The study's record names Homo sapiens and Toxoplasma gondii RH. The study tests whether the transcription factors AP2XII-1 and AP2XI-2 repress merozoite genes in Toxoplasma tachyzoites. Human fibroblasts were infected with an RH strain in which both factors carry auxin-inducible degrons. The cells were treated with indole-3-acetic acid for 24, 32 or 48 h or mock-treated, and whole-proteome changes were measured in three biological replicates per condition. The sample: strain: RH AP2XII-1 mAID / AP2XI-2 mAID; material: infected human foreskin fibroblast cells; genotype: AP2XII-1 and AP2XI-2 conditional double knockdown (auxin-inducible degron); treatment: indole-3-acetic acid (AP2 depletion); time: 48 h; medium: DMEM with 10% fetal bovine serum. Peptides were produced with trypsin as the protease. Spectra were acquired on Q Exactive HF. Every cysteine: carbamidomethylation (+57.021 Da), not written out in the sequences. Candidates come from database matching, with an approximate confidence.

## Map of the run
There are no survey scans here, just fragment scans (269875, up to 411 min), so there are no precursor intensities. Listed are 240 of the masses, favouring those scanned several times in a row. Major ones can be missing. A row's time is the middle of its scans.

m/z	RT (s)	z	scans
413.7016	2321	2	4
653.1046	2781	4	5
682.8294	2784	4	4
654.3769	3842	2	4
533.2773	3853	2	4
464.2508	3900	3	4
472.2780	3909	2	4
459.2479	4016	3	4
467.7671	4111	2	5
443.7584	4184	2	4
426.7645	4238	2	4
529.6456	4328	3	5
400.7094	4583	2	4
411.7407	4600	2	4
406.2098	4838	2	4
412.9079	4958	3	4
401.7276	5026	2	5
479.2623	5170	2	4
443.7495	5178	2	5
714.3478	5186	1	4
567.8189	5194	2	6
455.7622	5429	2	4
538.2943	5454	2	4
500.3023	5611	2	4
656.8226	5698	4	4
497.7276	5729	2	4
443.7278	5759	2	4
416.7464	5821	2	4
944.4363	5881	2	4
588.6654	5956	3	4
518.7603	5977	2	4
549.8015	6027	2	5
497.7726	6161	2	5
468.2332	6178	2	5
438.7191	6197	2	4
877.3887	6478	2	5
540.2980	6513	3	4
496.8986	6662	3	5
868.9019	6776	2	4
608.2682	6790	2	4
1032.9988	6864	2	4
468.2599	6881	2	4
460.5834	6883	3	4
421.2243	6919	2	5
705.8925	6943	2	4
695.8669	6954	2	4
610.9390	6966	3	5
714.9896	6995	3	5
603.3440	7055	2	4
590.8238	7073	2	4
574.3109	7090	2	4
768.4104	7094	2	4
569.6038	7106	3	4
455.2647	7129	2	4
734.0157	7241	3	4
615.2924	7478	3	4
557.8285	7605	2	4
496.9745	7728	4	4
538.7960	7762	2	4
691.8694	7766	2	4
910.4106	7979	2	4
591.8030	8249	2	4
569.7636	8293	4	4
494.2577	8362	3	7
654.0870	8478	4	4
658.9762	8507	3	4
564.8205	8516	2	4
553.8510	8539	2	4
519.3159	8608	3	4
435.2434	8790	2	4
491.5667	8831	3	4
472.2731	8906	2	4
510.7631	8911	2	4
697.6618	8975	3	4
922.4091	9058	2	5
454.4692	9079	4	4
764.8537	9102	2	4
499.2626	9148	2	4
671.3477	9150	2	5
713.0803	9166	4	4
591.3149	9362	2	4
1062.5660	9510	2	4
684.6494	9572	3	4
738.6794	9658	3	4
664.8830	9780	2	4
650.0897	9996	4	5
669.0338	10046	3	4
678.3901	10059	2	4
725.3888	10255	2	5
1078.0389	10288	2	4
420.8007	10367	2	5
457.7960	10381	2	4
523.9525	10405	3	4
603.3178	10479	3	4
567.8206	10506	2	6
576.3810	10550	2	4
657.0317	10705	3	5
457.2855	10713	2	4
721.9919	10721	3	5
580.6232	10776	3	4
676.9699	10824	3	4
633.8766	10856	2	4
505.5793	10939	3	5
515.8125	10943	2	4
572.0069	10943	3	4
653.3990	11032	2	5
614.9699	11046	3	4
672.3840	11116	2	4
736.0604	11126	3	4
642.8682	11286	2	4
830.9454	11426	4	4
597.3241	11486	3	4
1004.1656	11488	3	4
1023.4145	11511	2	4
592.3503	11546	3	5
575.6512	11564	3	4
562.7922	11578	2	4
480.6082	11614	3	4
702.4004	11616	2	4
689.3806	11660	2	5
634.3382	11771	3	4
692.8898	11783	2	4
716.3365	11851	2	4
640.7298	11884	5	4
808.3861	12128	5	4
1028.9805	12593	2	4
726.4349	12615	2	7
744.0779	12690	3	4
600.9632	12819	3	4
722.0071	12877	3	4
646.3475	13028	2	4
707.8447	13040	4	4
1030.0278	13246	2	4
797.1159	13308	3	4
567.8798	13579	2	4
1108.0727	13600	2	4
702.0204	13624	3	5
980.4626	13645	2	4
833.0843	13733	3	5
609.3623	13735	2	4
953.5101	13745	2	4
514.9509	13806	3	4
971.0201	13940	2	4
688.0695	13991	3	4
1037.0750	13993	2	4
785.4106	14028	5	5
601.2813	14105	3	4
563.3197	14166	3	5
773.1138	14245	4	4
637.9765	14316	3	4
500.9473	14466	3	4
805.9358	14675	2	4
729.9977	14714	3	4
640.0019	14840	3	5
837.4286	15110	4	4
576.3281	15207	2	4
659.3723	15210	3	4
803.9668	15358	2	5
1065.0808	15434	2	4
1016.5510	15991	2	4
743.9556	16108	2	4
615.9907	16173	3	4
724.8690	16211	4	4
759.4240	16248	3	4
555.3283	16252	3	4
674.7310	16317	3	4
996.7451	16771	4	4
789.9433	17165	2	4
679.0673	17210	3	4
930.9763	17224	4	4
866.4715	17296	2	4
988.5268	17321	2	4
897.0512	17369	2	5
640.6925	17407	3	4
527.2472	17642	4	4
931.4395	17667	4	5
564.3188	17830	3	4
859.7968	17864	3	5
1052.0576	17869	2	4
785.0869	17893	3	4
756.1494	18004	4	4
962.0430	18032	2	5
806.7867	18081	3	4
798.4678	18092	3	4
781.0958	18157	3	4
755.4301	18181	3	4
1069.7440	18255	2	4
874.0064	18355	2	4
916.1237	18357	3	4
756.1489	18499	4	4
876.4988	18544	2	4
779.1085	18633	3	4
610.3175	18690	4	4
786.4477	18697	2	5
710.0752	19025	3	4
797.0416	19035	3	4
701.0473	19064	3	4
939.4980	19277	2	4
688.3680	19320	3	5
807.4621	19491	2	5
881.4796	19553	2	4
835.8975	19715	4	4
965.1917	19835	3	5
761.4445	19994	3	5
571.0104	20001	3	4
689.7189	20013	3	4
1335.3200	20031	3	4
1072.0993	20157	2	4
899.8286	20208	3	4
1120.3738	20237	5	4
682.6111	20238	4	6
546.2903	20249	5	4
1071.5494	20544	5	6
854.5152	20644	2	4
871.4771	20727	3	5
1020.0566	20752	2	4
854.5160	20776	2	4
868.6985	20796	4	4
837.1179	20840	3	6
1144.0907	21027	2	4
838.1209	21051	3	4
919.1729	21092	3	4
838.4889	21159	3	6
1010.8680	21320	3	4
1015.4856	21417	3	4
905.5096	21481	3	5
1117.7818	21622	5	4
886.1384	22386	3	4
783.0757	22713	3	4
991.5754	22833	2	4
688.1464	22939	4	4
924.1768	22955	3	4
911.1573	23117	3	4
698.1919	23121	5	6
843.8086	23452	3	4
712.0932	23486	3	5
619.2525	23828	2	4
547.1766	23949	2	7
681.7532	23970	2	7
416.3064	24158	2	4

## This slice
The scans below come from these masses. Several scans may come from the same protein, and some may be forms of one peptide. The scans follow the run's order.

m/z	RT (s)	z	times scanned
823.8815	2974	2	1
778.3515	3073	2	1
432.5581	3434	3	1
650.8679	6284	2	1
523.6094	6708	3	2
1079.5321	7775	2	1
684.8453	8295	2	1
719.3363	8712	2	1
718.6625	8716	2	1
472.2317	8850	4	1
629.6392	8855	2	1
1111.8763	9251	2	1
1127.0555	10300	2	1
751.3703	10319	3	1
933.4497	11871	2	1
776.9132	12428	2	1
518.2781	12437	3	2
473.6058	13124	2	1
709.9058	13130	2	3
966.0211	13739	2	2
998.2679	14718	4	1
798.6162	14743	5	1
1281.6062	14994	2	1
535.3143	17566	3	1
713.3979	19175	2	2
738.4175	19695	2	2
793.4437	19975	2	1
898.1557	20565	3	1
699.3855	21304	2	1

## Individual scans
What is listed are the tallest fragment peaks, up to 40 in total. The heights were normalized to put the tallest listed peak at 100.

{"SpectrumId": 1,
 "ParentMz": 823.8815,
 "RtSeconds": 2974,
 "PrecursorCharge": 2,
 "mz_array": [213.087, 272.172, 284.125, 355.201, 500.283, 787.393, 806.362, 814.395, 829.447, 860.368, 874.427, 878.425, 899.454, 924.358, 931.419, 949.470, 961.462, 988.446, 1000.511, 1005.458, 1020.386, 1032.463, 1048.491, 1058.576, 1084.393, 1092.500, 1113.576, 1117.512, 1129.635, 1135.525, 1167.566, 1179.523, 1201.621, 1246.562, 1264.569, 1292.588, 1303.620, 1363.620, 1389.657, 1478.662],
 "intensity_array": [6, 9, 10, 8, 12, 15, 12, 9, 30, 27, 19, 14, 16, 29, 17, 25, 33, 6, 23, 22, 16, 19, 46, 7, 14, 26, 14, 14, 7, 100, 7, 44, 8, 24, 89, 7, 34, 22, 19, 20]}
Matched peaks: {"272.172": "y2", "500.283": "y4", "787.393": "y7", "874.427": "y8", "961.462": "y9", "1048.491": "y10", "1135.525": "y11", "1264.569": "y12", "1478.662": "y14", "284.125": "b3", "860.368": "b9", "1117.512": "y11-H2O", "213.087": "PD internal"}
Interpretation: APDVESSSSATDVEPR
ID confidence: secure, 99%

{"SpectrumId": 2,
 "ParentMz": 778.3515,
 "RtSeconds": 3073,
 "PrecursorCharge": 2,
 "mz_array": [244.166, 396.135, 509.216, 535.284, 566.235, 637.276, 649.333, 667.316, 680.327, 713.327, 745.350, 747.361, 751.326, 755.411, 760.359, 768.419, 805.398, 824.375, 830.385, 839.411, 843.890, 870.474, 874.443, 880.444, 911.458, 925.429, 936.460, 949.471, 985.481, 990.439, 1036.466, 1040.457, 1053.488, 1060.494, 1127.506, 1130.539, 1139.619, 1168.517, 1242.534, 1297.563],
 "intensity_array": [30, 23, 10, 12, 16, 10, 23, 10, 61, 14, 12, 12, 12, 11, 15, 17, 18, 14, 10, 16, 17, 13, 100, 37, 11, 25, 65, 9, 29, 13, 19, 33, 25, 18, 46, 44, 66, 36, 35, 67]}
Matched peaks: {"244.166": "y2", "680.327": "y6", "880.444": "y8", "1127.506": "y10", "1242.534": "y11"}
Interpretation: IAEDSCTVGTYDPK
ID confidence: probable, 90%

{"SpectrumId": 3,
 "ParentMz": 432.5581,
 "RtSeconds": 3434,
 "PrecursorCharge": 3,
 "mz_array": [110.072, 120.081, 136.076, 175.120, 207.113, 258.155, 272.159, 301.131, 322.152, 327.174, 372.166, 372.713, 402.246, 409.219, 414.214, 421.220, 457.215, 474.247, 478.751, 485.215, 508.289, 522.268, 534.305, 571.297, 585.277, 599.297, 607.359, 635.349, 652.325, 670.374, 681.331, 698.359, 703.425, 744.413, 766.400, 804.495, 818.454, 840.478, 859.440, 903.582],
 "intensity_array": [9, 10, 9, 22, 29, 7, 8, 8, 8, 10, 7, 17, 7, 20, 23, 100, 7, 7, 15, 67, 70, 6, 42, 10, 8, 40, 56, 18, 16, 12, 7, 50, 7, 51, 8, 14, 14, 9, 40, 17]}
Matched peaks: {"175.120": "y1", "322.152": "y2", "485.215": "y3", "414.214": "b3", "599.297": "b5", "698.359": "b6", "258.155": "y2-CH4SO", "421.220": "y3-CH4SO", "534.305": "y4-CH4SO", "818.454": "y7-CH4SO", "681.331": "b6-NH3", "478.751": "b8-H2O^2", "571.297": "a5", "372.166": "YHA internal", "110.072": "imm H", "136.076": "imm Y"}
Interpretation: LYHANVLYM(ox)R
ID confidence: secure, 99%
Another precursor seems to contribute: SFTPDHVVYAR/3 at m/z 431.22, with y3 409.219, y4 508.289, y5 607.359, y6 744.413, y7 859.440

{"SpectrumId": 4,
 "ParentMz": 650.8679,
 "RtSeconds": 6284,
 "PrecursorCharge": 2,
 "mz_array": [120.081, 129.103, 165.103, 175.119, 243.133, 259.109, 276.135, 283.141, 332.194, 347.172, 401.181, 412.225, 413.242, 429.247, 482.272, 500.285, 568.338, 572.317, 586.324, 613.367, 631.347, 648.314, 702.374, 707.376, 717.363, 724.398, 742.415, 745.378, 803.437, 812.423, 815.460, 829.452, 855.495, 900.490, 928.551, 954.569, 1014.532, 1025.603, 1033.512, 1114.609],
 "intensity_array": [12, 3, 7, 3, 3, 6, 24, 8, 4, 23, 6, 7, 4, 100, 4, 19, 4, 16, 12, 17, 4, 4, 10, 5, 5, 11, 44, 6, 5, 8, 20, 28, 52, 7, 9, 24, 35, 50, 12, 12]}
Matched peaks: {"332.194": "y3", "429.247": "y4", "500.285": "y5", "613.367": "y6", "742.415": "y7", "855.495": "y8", "954.569": "y9", "1025.603": "y10", "276.135": "b2", "347.172": "b3", "129.103": "y1-H2O", "412.225": "y4-NH3", "724.398": "y7-H2O", "259.109": "b2-NH3", "243.133": "IE internal", "283.141": "PGQ internal", "413.242": "AVIE internal", "120.081": "imm F"}
Interpretation: FQAVIELAPGQK
ID confidence: secure, 99%

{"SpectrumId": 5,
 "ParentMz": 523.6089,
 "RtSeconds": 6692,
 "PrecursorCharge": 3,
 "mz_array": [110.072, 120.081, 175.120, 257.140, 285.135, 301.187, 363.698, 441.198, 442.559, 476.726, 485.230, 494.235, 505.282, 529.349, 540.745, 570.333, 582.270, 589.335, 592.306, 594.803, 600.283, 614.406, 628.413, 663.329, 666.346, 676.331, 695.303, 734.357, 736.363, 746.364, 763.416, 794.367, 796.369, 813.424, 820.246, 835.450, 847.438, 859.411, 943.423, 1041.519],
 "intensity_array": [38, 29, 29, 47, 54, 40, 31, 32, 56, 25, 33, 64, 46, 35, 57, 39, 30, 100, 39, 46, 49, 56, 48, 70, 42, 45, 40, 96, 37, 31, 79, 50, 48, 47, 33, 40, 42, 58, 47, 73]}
Matched peaks: {"175.120": "y1", "529.349": "y4", "628.413": "y5", "695.303": "b6", "794.367": "b7", "110.072": "imm H"}
Interpretation: AEHLDEVM(ox)VQLLR
ID confidence: probable, 90%

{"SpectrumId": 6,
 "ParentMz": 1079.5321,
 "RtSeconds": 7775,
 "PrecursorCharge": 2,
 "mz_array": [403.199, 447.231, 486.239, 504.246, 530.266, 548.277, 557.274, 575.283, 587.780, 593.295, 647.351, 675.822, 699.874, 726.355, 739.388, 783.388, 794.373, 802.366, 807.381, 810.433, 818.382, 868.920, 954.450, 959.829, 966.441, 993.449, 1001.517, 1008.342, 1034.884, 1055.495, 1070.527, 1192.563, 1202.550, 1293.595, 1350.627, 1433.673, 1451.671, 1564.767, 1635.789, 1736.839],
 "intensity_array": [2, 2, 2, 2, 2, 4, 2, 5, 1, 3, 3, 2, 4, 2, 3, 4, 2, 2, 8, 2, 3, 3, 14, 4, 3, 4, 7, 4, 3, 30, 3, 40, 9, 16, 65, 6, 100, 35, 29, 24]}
Matched peaks: {"447.231": "y4", "548.277": "y5", "647.351": "y6", "807.381": "y7", "954.450": "y8", "1055.495": "y9", "1192.563": "y10", "1293.595": "y11", "1350.627": "y12", "675.822": "y12^2", "1451.671": "y13", "1564.767": "y14", "1635.789": "y15", "1736.839": "y16", "868.920": "y16^2", "593.295": "b6", "530.266": "y5-H2O", "587.780": "y10-H2O^2", "1433.673": "y13-H2O", "403.199": "b4-H2O", "504.246": "b5-H2O", "575.283": "b6-H2O", "1070.527": "prec-NH3^2"}
Interpretation: TAFTTALTGTHTFCVTNTGR picked at isotope +1
ID confidence: secure, 99%

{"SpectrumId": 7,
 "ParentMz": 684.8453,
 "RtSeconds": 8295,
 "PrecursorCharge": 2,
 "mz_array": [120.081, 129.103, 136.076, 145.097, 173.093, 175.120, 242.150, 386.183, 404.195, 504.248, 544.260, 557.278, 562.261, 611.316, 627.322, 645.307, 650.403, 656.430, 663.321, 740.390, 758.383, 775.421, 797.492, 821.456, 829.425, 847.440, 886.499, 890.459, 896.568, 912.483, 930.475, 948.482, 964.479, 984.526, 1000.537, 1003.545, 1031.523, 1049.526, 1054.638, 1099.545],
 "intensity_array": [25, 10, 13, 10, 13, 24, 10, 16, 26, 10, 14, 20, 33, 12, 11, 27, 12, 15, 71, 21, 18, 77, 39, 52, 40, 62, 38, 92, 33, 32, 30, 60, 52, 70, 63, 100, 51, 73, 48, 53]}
Matched peaks: {"404.195": "y3", "562.261": "y5", "663.321": "y6", "847.440": "y8", "948.482": "y9", "1049.526": "y10", "173.093": "b2", "386.183": "y3-H2O", "544.260": "y5-H2O", "645.307": "y6-H2O", "758.383": "y7-H2O", "829.425": "y8-H2O", "930.475": "y9-H2O", "1031.523": "y10-H2O", "504.248": "b5-H2O", "145.097": "a2", "120.081": "imm F"}
Interpretation: TAFTTALTGTHTF
ID confidence: secure, 99%

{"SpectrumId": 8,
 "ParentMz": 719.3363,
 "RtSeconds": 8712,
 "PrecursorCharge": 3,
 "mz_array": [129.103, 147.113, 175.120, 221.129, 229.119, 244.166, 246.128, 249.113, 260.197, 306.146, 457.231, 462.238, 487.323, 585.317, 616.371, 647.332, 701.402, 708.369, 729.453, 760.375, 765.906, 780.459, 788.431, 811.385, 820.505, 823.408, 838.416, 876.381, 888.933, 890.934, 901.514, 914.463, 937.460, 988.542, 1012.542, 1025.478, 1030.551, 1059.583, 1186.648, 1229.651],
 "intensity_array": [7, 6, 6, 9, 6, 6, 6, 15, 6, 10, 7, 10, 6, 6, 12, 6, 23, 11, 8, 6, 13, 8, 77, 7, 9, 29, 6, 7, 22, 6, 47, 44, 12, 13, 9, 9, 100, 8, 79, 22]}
Matched peaks: {"147.113": "y1", "260.197": "y2", "487.323": "y4", "244.166": "y4^2", "616.371": "y5", "729.453": "y6", "708.369": "y11^2", "765.906": "y12^2", "823.408": "y13^2", "888.933": "y14^2", "129.103": "y1-H2O"}
Interpretation: M(ox)ETMDDWDQEKLEQVIK picked at isotope +2
ID confidence: probable, 85%
Other contenders: METM(ox)DDWDQEKLEQVIK picked at isotope +2 (outside chance, 10%)
Localization is not certain.

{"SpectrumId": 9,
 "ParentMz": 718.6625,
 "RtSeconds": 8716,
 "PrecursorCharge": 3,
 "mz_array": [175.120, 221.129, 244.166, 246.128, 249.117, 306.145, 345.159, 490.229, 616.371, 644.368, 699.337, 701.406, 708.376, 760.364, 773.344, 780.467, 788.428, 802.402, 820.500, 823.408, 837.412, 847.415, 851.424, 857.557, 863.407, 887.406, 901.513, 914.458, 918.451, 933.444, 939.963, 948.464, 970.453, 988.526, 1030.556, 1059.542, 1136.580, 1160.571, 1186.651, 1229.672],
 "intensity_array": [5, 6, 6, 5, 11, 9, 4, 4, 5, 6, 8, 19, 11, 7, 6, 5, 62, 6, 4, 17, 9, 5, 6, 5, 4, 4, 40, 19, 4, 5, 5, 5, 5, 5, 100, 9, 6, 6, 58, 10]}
Matched peaks: {"244.166": "y4^2", "616.371": "y5", "857.557": "y7", "1229.672": "y10", "708.376": "y11^2", "823.408": "y13^2"}
Interpretation: METM(ox)DDWDQEKLEQVIK
ID confidence: uncertain, 60%
Other contenders: M(ox)ETMDDWDQEKLEQVIK (outside chance, 30%)
Localization is not certain.
Another precursor seems to contribute: TFGVEISGGVLAER/2 at m/z 717.88, with y1 175.120, b3 306.145, y8 788.428, y9 901.513, y10 1030.556, y12 1186.651

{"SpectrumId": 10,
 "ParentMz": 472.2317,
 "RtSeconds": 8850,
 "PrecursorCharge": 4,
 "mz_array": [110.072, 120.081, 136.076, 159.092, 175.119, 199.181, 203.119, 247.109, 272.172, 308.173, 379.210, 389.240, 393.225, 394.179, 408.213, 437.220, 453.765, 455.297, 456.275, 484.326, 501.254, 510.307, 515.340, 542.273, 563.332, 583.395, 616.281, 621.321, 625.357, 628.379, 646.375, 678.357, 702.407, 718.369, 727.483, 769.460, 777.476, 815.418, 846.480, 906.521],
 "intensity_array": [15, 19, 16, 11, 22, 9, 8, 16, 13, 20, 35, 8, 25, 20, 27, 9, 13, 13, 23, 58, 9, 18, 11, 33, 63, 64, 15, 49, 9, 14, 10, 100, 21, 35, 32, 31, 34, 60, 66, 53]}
Matched peaks: {"175.119": "y1", "393.225": "y3", "563.332": "y5", "678.357": "y6", "815.418": "y7", "408.213": "y7^2", "501.254": "y8^2", "616.281": "y10^2", "308.173": "b3", "379.210": "b4", "542.273": "b5", "110.072": "imm H", "120.081": "imm F", "136.076": "imm Y", "159.092": "imm W"}
Interpretation: AVHAYLDDWHDGLAFR
ID confidence: secure, 99%

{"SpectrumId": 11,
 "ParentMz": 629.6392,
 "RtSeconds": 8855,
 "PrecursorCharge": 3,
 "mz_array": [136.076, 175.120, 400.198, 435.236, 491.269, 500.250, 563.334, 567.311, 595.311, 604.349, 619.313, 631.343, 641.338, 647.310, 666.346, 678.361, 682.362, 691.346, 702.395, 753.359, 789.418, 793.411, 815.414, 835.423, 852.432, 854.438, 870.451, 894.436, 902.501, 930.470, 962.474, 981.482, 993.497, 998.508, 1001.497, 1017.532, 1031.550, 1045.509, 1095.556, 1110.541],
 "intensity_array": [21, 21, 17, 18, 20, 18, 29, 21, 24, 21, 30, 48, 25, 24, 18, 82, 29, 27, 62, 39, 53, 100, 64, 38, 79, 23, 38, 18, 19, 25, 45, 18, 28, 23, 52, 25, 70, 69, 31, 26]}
Matched peaks: {"175.120": "y1", "563.334": "y5", "678.361": "y6", "815.414": "y7", "1001.497": "y8", "136.076": "imm Y"}
Interpretation: AVHAYLDDWHDGLAFR picked at isotope +1
ID confidence: probable, 90%

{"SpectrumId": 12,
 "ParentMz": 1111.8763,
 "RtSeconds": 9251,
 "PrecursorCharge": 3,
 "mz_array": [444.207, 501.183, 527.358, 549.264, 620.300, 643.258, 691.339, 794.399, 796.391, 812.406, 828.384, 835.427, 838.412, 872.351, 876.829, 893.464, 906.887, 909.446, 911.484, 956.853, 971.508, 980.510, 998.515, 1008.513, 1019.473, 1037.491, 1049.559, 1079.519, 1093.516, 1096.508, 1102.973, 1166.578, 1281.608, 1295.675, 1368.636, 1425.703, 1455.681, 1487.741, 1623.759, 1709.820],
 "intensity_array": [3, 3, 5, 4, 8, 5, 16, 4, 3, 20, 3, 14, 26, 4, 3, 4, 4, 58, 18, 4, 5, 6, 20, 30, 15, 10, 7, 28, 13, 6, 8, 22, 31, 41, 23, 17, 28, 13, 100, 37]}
Matched peaks: {"549.264": "y5", "620.300": "y6", "691.339": "y7", "838.412": "y8", "909.446": "y9", "1008.513": "y10", "1166.578": "y12", "1281.608": "y13", "1368.636": "y14", "1455.681": "y15", "1623.759": "y17", "1019.473": "y21^2", "444.207": "b4", "812.406": "b8", "911.484": "b9", "998.515": "b10", "1295.675": "b13", "794.399": "b8-H2O", "893.464": "b9-H2O", "980.510": "b10-H2O"}
Interpretation: KEDAPGTIVSPSLPETSPASSDSAVAFAAASESR picked at isotope +1
ID confidence: probable, 90%

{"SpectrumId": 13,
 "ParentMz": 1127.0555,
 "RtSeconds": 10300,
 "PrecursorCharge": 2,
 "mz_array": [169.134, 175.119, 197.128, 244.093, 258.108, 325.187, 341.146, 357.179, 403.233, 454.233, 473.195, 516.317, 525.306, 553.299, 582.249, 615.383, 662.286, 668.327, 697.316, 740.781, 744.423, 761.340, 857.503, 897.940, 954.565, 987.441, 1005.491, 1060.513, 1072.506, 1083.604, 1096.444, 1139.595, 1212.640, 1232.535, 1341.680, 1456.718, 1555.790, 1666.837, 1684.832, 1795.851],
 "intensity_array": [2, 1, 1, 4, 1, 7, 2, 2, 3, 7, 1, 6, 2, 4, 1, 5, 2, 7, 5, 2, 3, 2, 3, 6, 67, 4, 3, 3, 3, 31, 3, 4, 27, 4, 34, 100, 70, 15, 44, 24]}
Matched peaks: {"175.119": "y1", "403.233": "y3", "516.317": "y4", "615.383": "y5", "744.423": "y6", "857.503": "y7", "954.565": "y8", "1083.604": "y9", "1212.640": "y10", "1341.680": "y11", "1456.718": "y12", "1555.790": "y13", "1684.832": "y14", "244.093": "b2", "341.146": "b3", "697.316": "b6", "1795.851": "y15-NH3", "897.940": "y15-H2O^2", "169.134": "PV-CO internal", "197.128": "PV internal", "258.108": "QE internal", "325.187": "QPV internal", "357.179": "VQE internal", "454.233": "PVQE internal", "553.299": "PVQEV internal", "668.327": "PVQEVD internal"}
Interpretation: DQPVQEVDEEEPIEVIVER picked at isotope +1
ID confidence: secure, 99%

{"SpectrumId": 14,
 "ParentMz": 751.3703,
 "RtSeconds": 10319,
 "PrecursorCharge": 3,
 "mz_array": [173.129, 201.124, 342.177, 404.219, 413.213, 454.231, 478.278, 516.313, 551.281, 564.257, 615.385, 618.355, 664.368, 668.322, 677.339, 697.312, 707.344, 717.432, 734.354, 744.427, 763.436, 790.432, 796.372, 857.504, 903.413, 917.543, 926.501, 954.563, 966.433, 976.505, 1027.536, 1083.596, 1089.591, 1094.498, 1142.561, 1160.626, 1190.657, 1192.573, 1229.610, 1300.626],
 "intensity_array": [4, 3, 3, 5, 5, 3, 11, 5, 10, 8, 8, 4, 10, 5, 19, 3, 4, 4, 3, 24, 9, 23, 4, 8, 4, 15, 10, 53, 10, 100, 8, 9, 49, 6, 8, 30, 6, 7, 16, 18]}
Matched peaks: {"516.313": "y4", "615.385": "y5", "744.427": "y6", "857.504": "y7", "954.563": "y8", "1083.596": "y9", "697.312": "b6", "796.372": "b7", "454.231": "PVQE internal", "668.322": "PVQEVD internal"}
Interpretation: DQPVQEVDEEEPIEVIVER
ID confidence: probable, 90%
Another precursor seems to contribute: VNQAIWLLCTGAR/2 at m/z 751.40, with b3 342.177, b4 413.213, y5 564.257, y6 677.339, y8 976.505, y9 1089.591, y10 1160.626

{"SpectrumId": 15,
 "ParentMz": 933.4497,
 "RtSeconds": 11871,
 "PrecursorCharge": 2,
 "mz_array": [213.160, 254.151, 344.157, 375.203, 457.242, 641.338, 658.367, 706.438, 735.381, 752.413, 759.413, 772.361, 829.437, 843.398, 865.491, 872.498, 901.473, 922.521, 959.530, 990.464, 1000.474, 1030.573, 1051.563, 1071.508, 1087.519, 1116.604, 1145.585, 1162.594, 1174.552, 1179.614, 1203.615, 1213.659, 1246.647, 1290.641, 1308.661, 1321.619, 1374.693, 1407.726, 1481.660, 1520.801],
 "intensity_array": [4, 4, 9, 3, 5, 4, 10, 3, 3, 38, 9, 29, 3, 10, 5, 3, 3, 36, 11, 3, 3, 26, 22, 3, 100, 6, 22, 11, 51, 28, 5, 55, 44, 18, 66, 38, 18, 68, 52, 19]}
Matched peaks: {"375.203": "y3", "772.361": "y7", "843.398": "y8", "990.464": "y9", "1087.519": "y10", "1174.552": "y11", "1321.619": "y12", "1481.660": "y13", "254.151": "b3-H2O"}
Interpretation: ASLICFSPFAPQGDAER
ID confidence: secure, 99%
Another precursor seems to contribute: SQQIVEQEGLPSFFVR/2 at m/z 932.49, with b3 344.157, b4 457.242, y6 752.413, y7 865.491, y8 922.521, y9 1051.563, y10 1179.614, y11 1308.661, y12 1407.726

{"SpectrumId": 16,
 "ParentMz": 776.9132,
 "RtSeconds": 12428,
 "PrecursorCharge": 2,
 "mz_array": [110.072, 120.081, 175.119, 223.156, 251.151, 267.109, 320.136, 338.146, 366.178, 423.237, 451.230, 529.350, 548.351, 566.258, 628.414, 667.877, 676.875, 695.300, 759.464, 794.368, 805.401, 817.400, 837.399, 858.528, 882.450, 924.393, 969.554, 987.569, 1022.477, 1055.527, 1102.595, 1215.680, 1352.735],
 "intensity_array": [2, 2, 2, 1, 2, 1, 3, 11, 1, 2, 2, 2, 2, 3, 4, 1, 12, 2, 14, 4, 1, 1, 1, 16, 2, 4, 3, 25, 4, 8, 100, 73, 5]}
Compared with scan 5, this peptide measures about 15.99 Da lighter. The peaks in common include scan 5's b6, b7, y1, y4 and y5.
Matched peaks: {"175.119": "y1", "529.350": "y4", "628.414": "y5", "759.464": "y6", "858.528": "y7", "987.569": "y8", "1102.595": "y9", "1215.680": "y10", "1352.735": "y11", "676.875": "y11^2", "338.146": "b3", "451.230": "b4", "566.258": "b5", "695.300": "b6", "794.368": "b7", "969.554": "y8-H2O", "320.136": "b3-H2O", "423.237": "a4", "223.156": "HL-CO internal", "251.151": "HL internal", "267.109": "EH internal", "366.178": "HLD internal", "110.072": "imm H"}
Interpretation: AEHLDEVMVQLLR
ID confidence: secure, 99%

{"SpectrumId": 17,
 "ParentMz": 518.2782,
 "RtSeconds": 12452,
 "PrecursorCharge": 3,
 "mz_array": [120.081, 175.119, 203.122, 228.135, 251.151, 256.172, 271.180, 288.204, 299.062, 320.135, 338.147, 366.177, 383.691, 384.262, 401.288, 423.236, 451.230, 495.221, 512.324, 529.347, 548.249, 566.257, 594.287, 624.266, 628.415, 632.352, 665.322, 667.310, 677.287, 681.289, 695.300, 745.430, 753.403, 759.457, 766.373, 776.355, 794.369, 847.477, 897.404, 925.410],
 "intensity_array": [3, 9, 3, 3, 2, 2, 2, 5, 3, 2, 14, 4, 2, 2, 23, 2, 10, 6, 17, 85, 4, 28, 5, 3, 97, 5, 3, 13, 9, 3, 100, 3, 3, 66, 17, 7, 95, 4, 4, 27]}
The same neutral mass as scan 16, at another charge and at about the same time. Recurring here: scan 16's b4, b5, b6, b7, y1, y4, y5 and y6.
Matched peaks: {"175.119": "y1", "288.204": "y2", "401.288": "y3", "529.347": "y4", "628.415": "y5", "759.457": "y6", "338.147": "b3", "451.230": "b4", "566.257": "b5", "695.300": "b6", "794.369": "b7", "925.410": "b8", "271.180": "y2-NH3", "384.262": "y3-NH3", "512.324": "y4-NH3", "320.135": "b3-H2O", "548.249": "b5-H2O", "677.287": "b6-H2O", "776.355": "b7-H2O", "423.236": "a4", "667.310": "a6", "766.373": "a7", "228.135": "VQ internal", "251.151": "HL internal", "366.177": "HLD internal", "495.221": "EHLD internal"}
Interpretation: AEHLDEVMVQLLR
ID confidence: secure, 99%

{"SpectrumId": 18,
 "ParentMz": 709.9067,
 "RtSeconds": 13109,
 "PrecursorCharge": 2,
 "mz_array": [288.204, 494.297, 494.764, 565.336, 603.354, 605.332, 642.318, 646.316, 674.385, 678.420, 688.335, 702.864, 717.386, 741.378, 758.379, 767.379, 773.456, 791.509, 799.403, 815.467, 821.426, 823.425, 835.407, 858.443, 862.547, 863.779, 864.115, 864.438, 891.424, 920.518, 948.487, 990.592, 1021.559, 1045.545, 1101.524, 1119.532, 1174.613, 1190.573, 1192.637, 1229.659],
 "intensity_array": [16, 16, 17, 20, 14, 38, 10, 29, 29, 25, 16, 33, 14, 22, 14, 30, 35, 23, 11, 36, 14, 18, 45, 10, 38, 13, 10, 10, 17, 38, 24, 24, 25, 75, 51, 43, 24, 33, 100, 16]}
Matched peaks: {"494.297": "y4", "565.336": "y5", "678.420": "y6", "791.509": "y7", "862.547": "y8", "990.592": "y9", "741.378": "b7"}
Interpretation: TAQQQALLASLFK
ID confidence: probable, 95%

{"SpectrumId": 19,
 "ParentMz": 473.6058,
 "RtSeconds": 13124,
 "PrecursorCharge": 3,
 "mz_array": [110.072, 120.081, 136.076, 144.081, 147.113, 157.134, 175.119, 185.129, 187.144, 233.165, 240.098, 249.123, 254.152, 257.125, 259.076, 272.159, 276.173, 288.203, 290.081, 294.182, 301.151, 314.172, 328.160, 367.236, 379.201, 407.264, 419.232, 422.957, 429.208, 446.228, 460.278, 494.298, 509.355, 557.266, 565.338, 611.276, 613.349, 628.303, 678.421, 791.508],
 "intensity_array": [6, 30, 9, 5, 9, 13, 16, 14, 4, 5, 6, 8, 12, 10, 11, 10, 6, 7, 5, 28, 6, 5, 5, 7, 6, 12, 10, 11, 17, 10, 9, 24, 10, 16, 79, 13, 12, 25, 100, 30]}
The same neutral mass as scan 18, at another charge and at about the same time. Shared peaks include that scan's y4, y5, y6 and y7.
Matched peaks: {"147.113": "y1", "294.182": "y2", "407.264": "y3", "494.298": "y4", "565.338": "y5", "678.421": "y6", "791.508": "y7", "301.151": "b3", "429.208": "b4", "557.266": "b5", "628.303": "b6", "276.173": "y2-H2O", "611.276": "b6-NH3", "157.134": "AL-CO internal", "185.129": "AL internal", "254.152": "LAS-H2O internal", "257.125": "QQ internal", "272.159": "LAS internal", "328.160": "AQQ internal", "419.232": "ASLF internal", "120.081": "imm F"}
Interpretation: TAQQQALLASLFK
ID confidence: secure, 99%

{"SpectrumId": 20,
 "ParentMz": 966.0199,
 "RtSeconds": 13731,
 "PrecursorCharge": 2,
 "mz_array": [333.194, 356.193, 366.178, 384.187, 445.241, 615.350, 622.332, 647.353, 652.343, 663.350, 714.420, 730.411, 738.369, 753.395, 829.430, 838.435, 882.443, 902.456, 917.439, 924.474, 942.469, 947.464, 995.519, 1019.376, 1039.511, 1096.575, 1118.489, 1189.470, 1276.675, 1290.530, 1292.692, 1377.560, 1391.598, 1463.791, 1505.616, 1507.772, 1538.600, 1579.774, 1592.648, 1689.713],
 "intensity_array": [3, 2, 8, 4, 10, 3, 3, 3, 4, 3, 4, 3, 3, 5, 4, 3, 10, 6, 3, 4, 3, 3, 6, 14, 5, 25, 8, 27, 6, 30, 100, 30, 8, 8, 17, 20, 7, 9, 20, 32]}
Matched peaks: {"333.194": "y2", "652.343": "y5", "753.395": "y6", "882.443": "y7", "995.519": "y8", "1096.575": "y9", "1292.692": "y11", "1507.772": "y14", "838.435": "y16^2", "829.430": "y16-H2O^2", "384.187": "PAGGT internal"}
Interpretation: AALPAGGTPVTLETFTAWK
ID confidence: secure, 99%

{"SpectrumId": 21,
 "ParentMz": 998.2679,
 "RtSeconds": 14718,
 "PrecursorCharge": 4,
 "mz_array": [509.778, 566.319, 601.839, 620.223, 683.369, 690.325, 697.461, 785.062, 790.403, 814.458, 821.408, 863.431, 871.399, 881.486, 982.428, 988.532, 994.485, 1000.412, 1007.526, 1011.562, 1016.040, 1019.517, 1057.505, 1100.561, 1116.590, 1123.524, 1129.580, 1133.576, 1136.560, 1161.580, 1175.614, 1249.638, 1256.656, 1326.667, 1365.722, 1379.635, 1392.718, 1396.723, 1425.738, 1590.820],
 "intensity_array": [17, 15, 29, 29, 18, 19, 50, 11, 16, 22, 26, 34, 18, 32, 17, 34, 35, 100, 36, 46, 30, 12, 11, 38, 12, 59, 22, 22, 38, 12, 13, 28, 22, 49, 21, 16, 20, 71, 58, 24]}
Matched peaks: {"1011.562": "y9", "1326.667": "y12", "1425.738": "y13", "881.486": "b8", "509.778": "b9^2", "566.319": "b10^2", "601.839": "b11^2", "1365.722": "b12", "683.369": "b12^2", "988.532": "b19^2"}
Interpretation: HVLVVGEFHIAYPAAATAQGGNM(ox)LVVAEDPVSHSPIFK picked at isotope +2
ID confidence: uncertain, 40%
Other contenders: HVLVVGEFHIAYPAAATAQGGN(deam)M(ox)LVVAEDPVSHSPIFK picked at isotope +1 (outside chance, 20%)
The 1 Da shift has two readings: isotope or deamidation.

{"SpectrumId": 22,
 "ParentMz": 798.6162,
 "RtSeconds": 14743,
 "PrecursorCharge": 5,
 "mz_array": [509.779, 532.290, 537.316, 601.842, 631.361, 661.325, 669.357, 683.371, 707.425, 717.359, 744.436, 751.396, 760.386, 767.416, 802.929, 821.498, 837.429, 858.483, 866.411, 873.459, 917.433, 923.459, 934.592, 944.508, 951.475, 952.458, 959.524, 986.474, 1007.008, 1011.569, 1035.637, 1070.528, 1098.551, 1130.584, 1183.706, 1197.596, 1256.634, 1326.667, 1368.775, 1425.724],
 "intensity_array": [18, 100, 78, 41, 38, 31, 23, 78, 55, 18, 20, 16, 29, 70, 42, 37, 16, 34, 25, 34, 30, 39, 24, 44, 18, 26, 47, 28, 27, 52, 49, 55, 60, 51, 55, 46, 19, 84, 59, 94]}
Matched peaks: {"1011.569": "y9", "1326.667": "y12", "1425.724": "y13", "1007.008": "y19^2", "509.779": "b9^2", "601.842": "b11^2", "683.371": "b12^2", "767.416": "b14^2", "802.929": "b15^2"}
Interpretation: HVLVVGEFHIAYPAAATAQGGNM(ox)LVVAEDPVSHSPIFK picked at isotope +1
ID confidence: uncertain, 55%

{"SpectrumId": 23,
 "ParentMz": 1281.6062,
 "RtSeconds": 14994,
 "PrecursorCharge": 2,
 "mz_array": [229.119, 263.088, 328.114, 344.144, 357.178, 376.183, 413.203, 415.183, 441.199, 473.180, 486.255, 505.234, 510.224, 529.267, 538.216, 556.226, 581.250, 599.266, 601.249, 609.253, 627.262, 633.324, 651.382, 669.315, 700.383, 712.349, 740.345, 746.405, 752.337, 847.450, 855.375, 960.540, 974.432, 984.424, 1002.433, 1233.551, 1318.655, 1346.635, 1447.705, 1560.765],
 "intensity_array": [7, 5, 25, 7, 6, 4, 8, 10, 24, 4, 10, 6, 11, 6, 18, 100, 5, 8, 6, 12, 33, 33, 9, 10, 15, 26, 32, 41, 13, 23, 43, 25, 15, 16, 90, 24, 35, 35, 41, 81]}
Matched peaks: {"263.088": "y2", "1002.433": "y9", "700.383": "b6", "847.450": "b7", "960.540": "b8", "1318.655": "b11", "1447.705": "b12", "1560.765": "b13", "984.424": "y9-H2O", "328.114": "PDD internal", "344.144": "DDL internal", "357.178": "LQD internal", "415.183": "DLDA internal", "441.199": "LPDD internal", "486.255": "IKED internal", "556.226": "PDDLD internal", "627.262": "PDDLDA internal"}
Interpretation: TIKEDLFLQDDELPDDLDALDE
ID confidence: probable, 90%

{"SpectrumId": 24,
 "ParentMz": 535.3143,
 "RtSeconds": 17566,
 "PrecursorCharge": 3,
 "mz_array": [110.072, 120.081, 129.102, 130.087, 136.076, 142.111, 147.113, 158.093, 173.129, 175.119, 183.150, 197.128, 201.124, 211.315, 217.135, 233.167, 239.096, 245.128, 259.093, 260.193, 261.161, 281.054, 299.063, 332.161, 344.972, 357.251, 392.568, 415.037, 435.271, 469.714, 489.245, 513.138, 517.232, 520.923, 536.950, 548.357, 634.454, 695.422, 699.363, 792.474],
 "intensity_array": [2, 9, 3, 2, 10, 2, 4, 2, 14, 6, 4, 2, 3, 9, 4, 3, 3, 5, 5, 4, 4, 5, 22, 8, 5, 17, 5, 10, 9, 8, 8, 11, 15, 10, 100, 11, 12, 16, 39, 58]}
Matched peaks: {"175.119": "y1", "435.271": "y3", "548.357": "y4", "695.422": "y5", "792.474": "y6", "699.363": "b7", "158.093": "y1-NH3", "120.081": "imm F"}
Interpretation: KAAAIEDLPFIFLR
ID confidence: probable, 90%

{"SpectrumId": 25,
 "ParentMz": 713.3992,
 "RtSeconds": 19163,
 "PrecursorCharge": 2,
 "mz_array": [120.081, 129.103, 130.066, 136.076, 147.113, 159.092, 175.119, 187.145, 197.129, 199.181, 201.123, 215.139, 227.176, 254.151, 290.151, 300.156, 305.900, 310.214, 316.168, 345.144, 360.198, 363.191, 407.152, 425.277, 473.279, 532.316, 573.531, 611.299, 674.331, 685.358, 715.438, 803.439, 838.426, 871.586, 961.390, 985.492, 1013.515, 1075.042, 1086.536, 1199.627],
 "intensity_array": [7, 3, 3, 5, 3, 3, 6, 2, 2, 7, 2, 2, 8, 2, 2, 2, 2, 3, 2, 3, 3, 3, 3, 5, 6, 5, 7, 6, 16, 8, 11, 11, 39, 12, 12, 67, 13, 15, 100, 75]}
Matched peaks: {"175.119": "y1", "360.198": "y3", "473.279": "y4", "838.426": "y6", "985.492": "y7", "1086.536": "y8", "1199.627": "y9", "227.176": "b2", "674.331": "y5-NH3", "199.181": "a2", "187.145": "LT-CO internal", "197.129": "LT-H2O internal", "215.139": "LT internal", "120.081": "imm F", "159.092": "imm W"}
Interpretation: LLLTFFW(diox)LGQR
ID confidence: probable, 90%

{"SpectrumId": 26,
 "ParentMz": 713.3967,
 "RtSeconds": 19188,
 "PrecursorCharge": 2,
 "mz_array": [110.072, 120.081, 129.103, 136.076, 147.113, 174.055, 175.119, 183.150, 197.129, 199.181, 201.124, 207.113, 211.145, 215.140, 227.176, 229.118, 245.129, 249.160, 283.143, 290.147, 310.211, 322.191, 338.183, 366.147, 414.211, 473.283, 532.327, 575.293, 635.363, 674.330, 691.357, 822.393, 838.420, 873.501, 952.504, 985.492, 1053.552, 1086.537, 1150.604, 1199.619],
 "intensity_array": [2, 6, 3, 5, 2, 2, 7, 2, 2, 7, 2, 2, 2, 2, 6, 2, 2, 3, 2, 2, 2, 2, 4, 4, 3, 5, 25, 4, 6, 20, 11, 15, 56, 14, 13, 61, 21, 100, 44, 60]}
The same precursor as scan 25 and at about the same time. Recurring here: scan 25's b2, y1, y4, y6, y7, y8 and y9.
Matched peaks: {"175.119": "y1", "473.283": "y4", "691.357": "y5", "838.420": "y6", "985.492": "y7", "1086.537": "y8", "1199.619": "y9", "227.176": "b2", "674.330": "y5-NH3", "199.181": "a2", "197.129": "LT-H2O internal", "215.140": "LT internal", "366.147": "FW(diox) internal", "120.081": "imm F"}
Interpretation: LLLTFFW(diox)LGQR
ID confidence: probable, 90%

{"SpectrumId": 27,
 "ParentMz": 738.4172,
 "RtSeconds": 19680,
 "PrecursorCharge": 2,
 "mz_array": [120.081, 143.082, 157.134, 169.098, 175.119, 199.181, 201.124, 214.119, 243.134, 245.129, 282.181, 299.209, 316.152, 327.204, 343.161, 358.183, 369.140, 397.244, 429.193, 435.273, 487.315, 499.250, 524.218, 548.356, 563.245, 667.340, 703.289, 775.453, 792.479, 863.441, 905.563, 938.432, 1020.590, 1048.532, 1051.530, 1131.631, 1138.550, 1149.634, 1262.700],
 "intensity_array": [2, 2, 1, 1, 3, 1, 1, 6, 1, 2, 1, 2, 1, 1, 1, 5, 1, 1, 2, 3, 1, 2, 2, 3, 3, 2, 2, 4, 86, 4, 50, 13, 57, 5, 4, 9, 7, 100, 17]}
Compared with scan 24, this peptide measures about 128.10 Da lighter. Recurring here: scan 24's y1, y3, y4 and y6.
Matched peaks: {"175.119": "y1", "435.273": "y3", "548.356": "y4", "792.479": "y6", "905.563": "y7", "1020.590": "y8", "1149.634": "y9", "143.082": "b2", "214.119": "b3", "327.204": "b4", "775.453": "y6-NH3", "1131.631": "y9-H2O", "299.209": "a4", "243.134": "IE internal", "245.129": "PF internal", "120.081": "imm F"}
Interpretation: AAAIEDLPFIFLR
ID confidence: secure, 99%

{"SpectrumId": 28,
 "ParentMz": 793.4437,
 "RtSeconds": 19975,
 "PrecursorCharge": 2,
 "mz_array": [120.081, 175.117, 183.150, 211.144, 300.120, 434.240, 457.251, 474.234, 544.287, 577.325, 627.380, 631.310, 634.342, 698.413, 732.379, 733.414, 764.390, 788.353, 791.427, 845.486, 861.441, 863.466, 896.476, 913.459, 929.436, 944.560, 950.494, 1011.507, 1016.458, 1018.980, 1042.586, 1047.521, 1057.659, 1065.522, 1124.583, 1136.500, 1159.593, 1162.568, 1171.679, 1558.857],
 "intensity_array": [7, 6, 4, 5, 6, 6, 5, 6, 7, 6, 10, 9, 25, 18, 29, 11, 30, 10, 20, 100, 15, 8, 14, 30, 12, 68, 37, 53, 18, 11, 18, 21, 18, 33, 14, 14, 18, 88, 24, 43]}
Matched peaks: {"175.117": "y1", "627.380": "y5", "698.413": "y6", "845.486": "y7", "944.560": "y8", "1057.659": "y9", "1171.679": "y10", "120.081": "imm F"}
Interpretation: EVWNLVFAPLLER
ID confidence: secure, 99%

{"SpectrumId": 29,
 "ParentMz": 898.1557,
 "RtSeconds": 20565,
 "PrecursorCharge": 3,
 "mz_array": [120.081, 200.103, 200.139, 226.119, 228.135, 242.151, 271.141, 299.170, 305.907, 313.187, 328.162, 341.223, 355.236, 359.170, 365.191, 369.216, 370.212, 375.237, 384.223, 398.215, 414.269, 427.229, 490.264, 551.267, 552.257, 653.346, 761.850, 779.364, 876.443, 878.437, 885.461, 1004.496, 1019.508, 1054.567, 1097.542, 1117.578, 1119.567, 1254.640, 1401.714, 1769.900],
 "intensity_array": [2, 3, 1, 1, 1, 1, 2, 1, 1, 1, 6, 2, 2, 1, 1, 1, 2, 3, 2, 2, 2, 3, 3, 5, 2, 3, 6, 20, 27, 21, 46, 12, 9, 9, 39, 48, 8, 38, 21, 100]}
Matched peaks: {"375.237": "y3", "490.264": "y4", "876.443": "y8", "1004.496": "y9", "1117.578": "y10", "1254.640": "y11", "1401.714": "y12", "1769.900": "y16", "885.461": "y16^2", "200.103": "b2", "328.162": "b3", "427.229": "b4", "200.139": "QV-CO internal", "228.135": "QV internal", "242.151": "QL internal", "271.141": "AAQ internal", "299.170": "QVA internal", "313.187": "AQL internal", "355.236": "QLL internal", "384.223": "AAQL internal", "398.215": "LFH internal", "120.081": "imm F"}
Interpretation: AQQVAAQLLPSALFHLQGTLDDLSR
ID confidence: probable, 90%

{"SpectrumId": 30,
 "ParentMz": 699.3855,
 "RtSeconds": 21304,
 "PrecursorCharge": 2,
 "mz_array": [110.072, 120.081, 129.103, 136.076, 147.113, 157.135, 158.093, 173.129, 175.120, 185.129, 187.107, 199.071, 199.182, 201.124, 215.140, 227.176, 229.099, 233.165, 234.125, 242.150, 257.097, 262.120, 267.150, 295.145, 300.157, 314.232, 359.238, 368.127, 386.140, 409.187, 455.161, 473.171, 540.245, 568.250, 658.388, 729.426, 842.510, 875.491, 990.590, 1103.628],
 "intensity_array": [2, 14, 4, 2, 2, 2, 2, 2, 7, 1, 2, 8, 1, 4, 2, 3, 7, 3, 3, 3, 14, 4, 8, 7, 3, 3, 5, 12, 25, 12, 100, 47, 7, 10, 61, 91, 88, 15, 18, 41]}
Matched peaks: {"175.120": "y1", "359.238": "y3", "658.388": "y6", "729.426": "y7", "842.510": "y8", "1103.628": "y10", "295.145": "b2", "409.187": "b3", "158.093": "y1-NH3", "267.150": "a2", "157.135": "LA-CO internal", "185.129": "LA internal", "234.125": "FN-CO internal", "242.150": "LAG internal", "262.120": "FN internal", "300.157": "GLE internal", "120.081": "imm F"}
Interpretation: FFNFLAGLEALR
ID confidence: secure, 99%

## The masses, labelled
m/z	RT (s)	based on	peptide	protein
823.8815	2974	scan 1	APDVESSSSATDVEPR	Mediator of RNA polymerase II transcription subunit 14 (V4ZU57)
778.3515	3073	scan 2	IAEDSCTVGTYDPK	Putative zinc finger (C-x8-C-x5-C-x3-H)-2 (B9PVY8)
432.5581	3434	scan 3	LYHANVLYM(ox)R	Emp24/gp25L/p24 family protein (B6KKN2)
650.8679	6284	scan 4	FQAVIELAPGQK	Emp24/gp25L/p24 family protein (B6KKN2)
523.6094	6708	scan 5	AEHLDEVM(ox)VQLLR	Emp24/gp25L/p24 family protein (B6KKN2)
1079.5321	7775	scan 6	TAFTTALTGTHTFCVTNTGR picked at isotope +1	Emp24/gp25L/p24 family protein (B6KKN2)
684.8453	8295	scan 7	TAFTTALTGTHTF	Emp24/gp25L/p24 family protein (B6KKN2)
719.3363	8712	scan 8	M(ox)ETMDDWDQEKLEQVIK picked at isotope +2 (site uncertain)	Putative zinc finger (C-x8-C-x5-C-x3-H)-2 (B9PVY8)
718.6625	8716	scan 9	METM(ox)DDWDQEKLEQVIK (site uncertain)	Putative zinc finger (C-x8-C-x5-C-x3-H)-2 (B9PVY8)
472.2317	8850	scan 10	AVHAYLDDWHDGLAFR	Endonuclease/exonuclease/phosphatase family protein (A0A7J6K8B4)
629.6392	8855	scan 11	AVHAYLDDWHDGLAFR picked at isotope +1	Endonuclease/exonuclease/phosphatase family protein (A0A7J6K8B4)
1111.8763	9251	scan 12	KEDAPGTIVSPSLPETSPASSDSAVAFAAASESR picked at isotope +1	Endonuclease/exonuclease/phosphatase family protein (A0A7J6K8B4)
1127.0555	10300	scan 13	DQPVQEVDEEEPIEVIVER picked at isotope +1	Putative zinc finger (C-x8-C-x5-C-x3-H)-2 (B9PVY8)
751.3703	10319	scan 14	DQPVQEVDEEEPIEVIVER	Putative zinc finger (C-x8-C-x5-C-x3-H)-2 (B9PVY8)
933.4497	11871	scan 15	ASLICFSPFAPQGDAER	Endonuclease/exonuclease/phosphatase family protein (A0A7J6K8B4)
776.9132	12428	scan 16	AEHLDEVMVQLLR	Emp24/gp25L/p24 family protein (B6KKN2)
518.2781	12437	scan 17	AEHLDEVMVQLLR	Emp24/gp25L/p24 family protein (B6KKN2)
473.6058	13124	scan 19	TAQQQALLASLFK	Putative zinc finger (C-x8-C-x5-C-x3-H)-2 (B9PVY8)
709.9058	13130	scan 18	TAQQQALLASLFK	Putative zinc finger (C-x8-C-x5-C-x3-H)-2 (B9PVY8)
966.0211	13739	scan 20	AALPAGGTPVTLETFTAWK	Putative zinc finger (C-x8-C-x5-C-x3-H)-2 (B9PVY8)
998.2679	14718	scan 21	HVLVVGEFHIAYPAAATAQGGNM(ox)LVVAEDPVSHSPIFK picked at isotope +2 (only a guess)	Emp24/gp25L/p24 family protein (B6KKN2), if the peptide is right
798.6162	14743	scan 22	HVLVVGEFHIAYPAAATAQGGNM(ox)LVVAEDPVSHSPIFK picked at isotope +1 (uncertain)	Emp24/gp25L/p24 family protein (B6KKN2), if the peptide is right
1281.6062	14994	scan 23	TIKEDLFLQDDELPDDLDALDE	Putative zinc finger (C-x8-C-x5-C-x3-H)-2 (B9PVY8)
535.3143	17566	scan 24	KAAAIEDLPFIFLR	Endonuclease/exonuclease/phosphatase family protein (A0A7J6K8B4)
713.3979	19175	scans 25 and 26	LLLTFFW(diox)LGQR	Endonuclease/exonuclease/phosphatase family protein (A0A7J6K8B4)
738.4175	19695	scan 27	AAAIEDLPFIFLR	Endonuclease/exonuclease/phosphatase family protein (A0A7J6K8B4)
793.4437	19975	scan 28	EVWNLVFAPLLER	HEAT repeat-containing protein (A0A7J6K2X8)
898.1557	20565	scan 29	AQQVAAQLLPSALFHLQGTLDDLSR	HEAT repeat-containing protein (A0A7J6K2X8)
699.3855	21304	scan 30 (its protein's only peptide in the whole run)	FFNFLAGLEALR	Uncharacterized protein (B9QJQ0) (rests on one peptide)

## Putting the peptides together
- Scans 2, 8, 9, 13, 14, 18, 19, 20 and 23: 6 peptides of Putative zinc finger (C-x8-C-x5-C-x3-H)-2 (BN1205_060390, B9PVY8, Toxoplasma gondii). These scans cover residues 78-90, 98-111, 130-146, 202-220, 223-241 and 351-372 of its 372 residues.
- Scans 3, 4, 5, 6, 7, 16 and 17: 5 peptides of Emp24/gp25L/p24 family protein (BN1205_083560, B6KKN2, Toxoplasma gondii). These scans cover residues 47-58, 114-133, 157-169 and 176-185 of its 234 residues. Scans 21 and 22 may belong here too.
- Scans 10, 11, 12, 15, 24, 25, 26 and 27: 6 peptides of Endonuclease/exonuclease/phosphatase family protein (TGRH88_028810, A0A7J6K8B4, Toxoplasma gondii). These scans cover residues 373-383, 450-463, 483-499, 909-924 and 953-986 of its 1110 residues.
- Scans 28 and 29: 2 peptides of HEAT repeat-containing protein (TGRH88_074080, A0A7J6K2X8, Toxoplasma gondii). These scans cover residues 301-325 and 799-811 of its 871 residues.